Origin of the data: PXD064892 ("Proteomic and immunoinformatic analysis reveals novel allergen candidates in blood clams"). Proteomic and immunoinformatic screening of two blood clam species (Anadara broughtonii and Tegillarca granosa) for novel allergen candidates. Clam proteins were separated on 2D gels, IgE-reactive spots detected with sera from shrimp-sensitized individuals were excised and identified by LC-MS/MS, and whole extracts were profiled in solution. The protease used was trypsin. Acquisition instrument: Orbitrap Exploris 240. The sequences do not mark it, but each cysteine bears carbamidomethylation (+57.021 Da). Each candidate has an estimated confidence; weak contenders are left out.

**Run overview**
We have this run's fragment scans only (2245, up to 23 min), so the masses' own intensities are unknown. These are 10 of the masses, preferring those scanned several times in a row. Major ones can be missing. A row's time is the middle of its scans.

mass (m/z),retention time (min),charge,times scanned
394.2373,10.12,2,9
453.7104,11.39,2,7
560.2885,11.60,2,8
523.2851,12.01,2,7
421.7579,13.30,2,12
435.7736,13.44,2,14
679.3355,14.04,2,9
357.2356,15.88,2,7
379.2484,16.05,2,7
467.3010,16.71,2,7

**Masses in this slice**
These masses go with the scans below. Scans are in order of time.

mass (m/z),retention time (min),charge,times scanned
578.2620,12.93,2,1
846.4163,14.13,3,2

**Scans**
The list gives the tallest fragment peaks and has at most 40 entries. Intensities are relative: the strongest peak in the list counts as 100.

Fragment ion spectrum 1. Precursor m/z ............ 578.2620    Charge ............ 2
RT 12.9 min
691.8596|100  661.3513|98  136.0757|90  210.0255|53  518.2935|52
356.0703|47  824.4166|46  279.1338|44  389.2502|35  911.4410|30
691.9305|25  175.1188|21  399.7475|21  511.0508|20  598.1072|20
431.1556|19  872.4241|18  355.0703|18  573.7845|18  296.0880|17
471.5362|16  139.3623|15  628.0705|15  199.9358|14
Annotated peaks:
- y1, 175.12
- y3, 389.25
- y4, 518.29
- y5, 661.35
- y6, 824.42
- y7, 911.44
- imm Y, 136.08
Possible peptides:
  EDSYE(+14.02)ETIR, very likely

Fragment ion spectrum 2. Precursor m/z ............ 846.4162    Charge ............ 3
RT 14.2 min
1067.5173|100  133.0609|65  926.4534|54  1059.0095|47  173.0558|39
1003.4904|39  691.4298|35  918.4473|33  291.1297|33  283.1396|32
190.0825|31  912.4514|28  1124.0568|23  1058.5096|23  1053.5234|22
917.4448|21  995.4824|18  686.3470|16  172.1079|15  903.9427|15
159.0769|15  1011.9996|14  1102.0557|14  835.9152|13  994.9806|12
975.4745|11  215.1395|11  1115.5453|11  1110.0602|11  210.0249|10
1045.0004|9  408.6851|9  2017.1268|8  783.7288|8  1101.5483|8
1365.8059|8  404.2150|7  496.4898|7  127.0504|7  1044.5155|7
Annotated peaks:
- y20++, 1003.49
- b11, 1044.52
- b21++, 1045.00
- b23++, 1124.06
- y20-NH3++, 994.98
- b23-NH3++, 1115.55
- y20-NH3++ isotope, 995.48
Possible peptides:
  PPAQHLNGSAAFNGVDDGRLASADR via the M+1 peak, long shot

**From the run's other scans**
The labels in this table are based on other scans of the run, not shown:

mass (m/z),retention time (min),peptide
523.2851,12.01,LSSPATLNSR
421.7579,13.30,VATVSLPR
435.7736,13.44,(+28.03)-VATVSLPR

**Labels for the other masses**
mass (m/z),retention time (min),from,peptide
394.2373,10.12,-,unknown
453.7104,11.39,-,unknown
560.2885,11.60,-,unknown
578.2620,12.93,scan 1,EDSYE(+14.02)ETIR
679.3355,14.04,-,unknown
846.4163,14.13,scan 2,PPAQHLNGSAAFNGVDDGRLASADR via the M+1 peak (only a guess)
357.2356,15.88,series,"probably a PEG-type polymer or detergent, in a series with steps of C2H4O"
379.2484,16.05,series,"probably a PEG-type polymer or detergent, in a series with steps of C2H4O"
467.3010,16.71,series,"probably a PEG-type polymer or detergent, in a series with steps of C2H4O"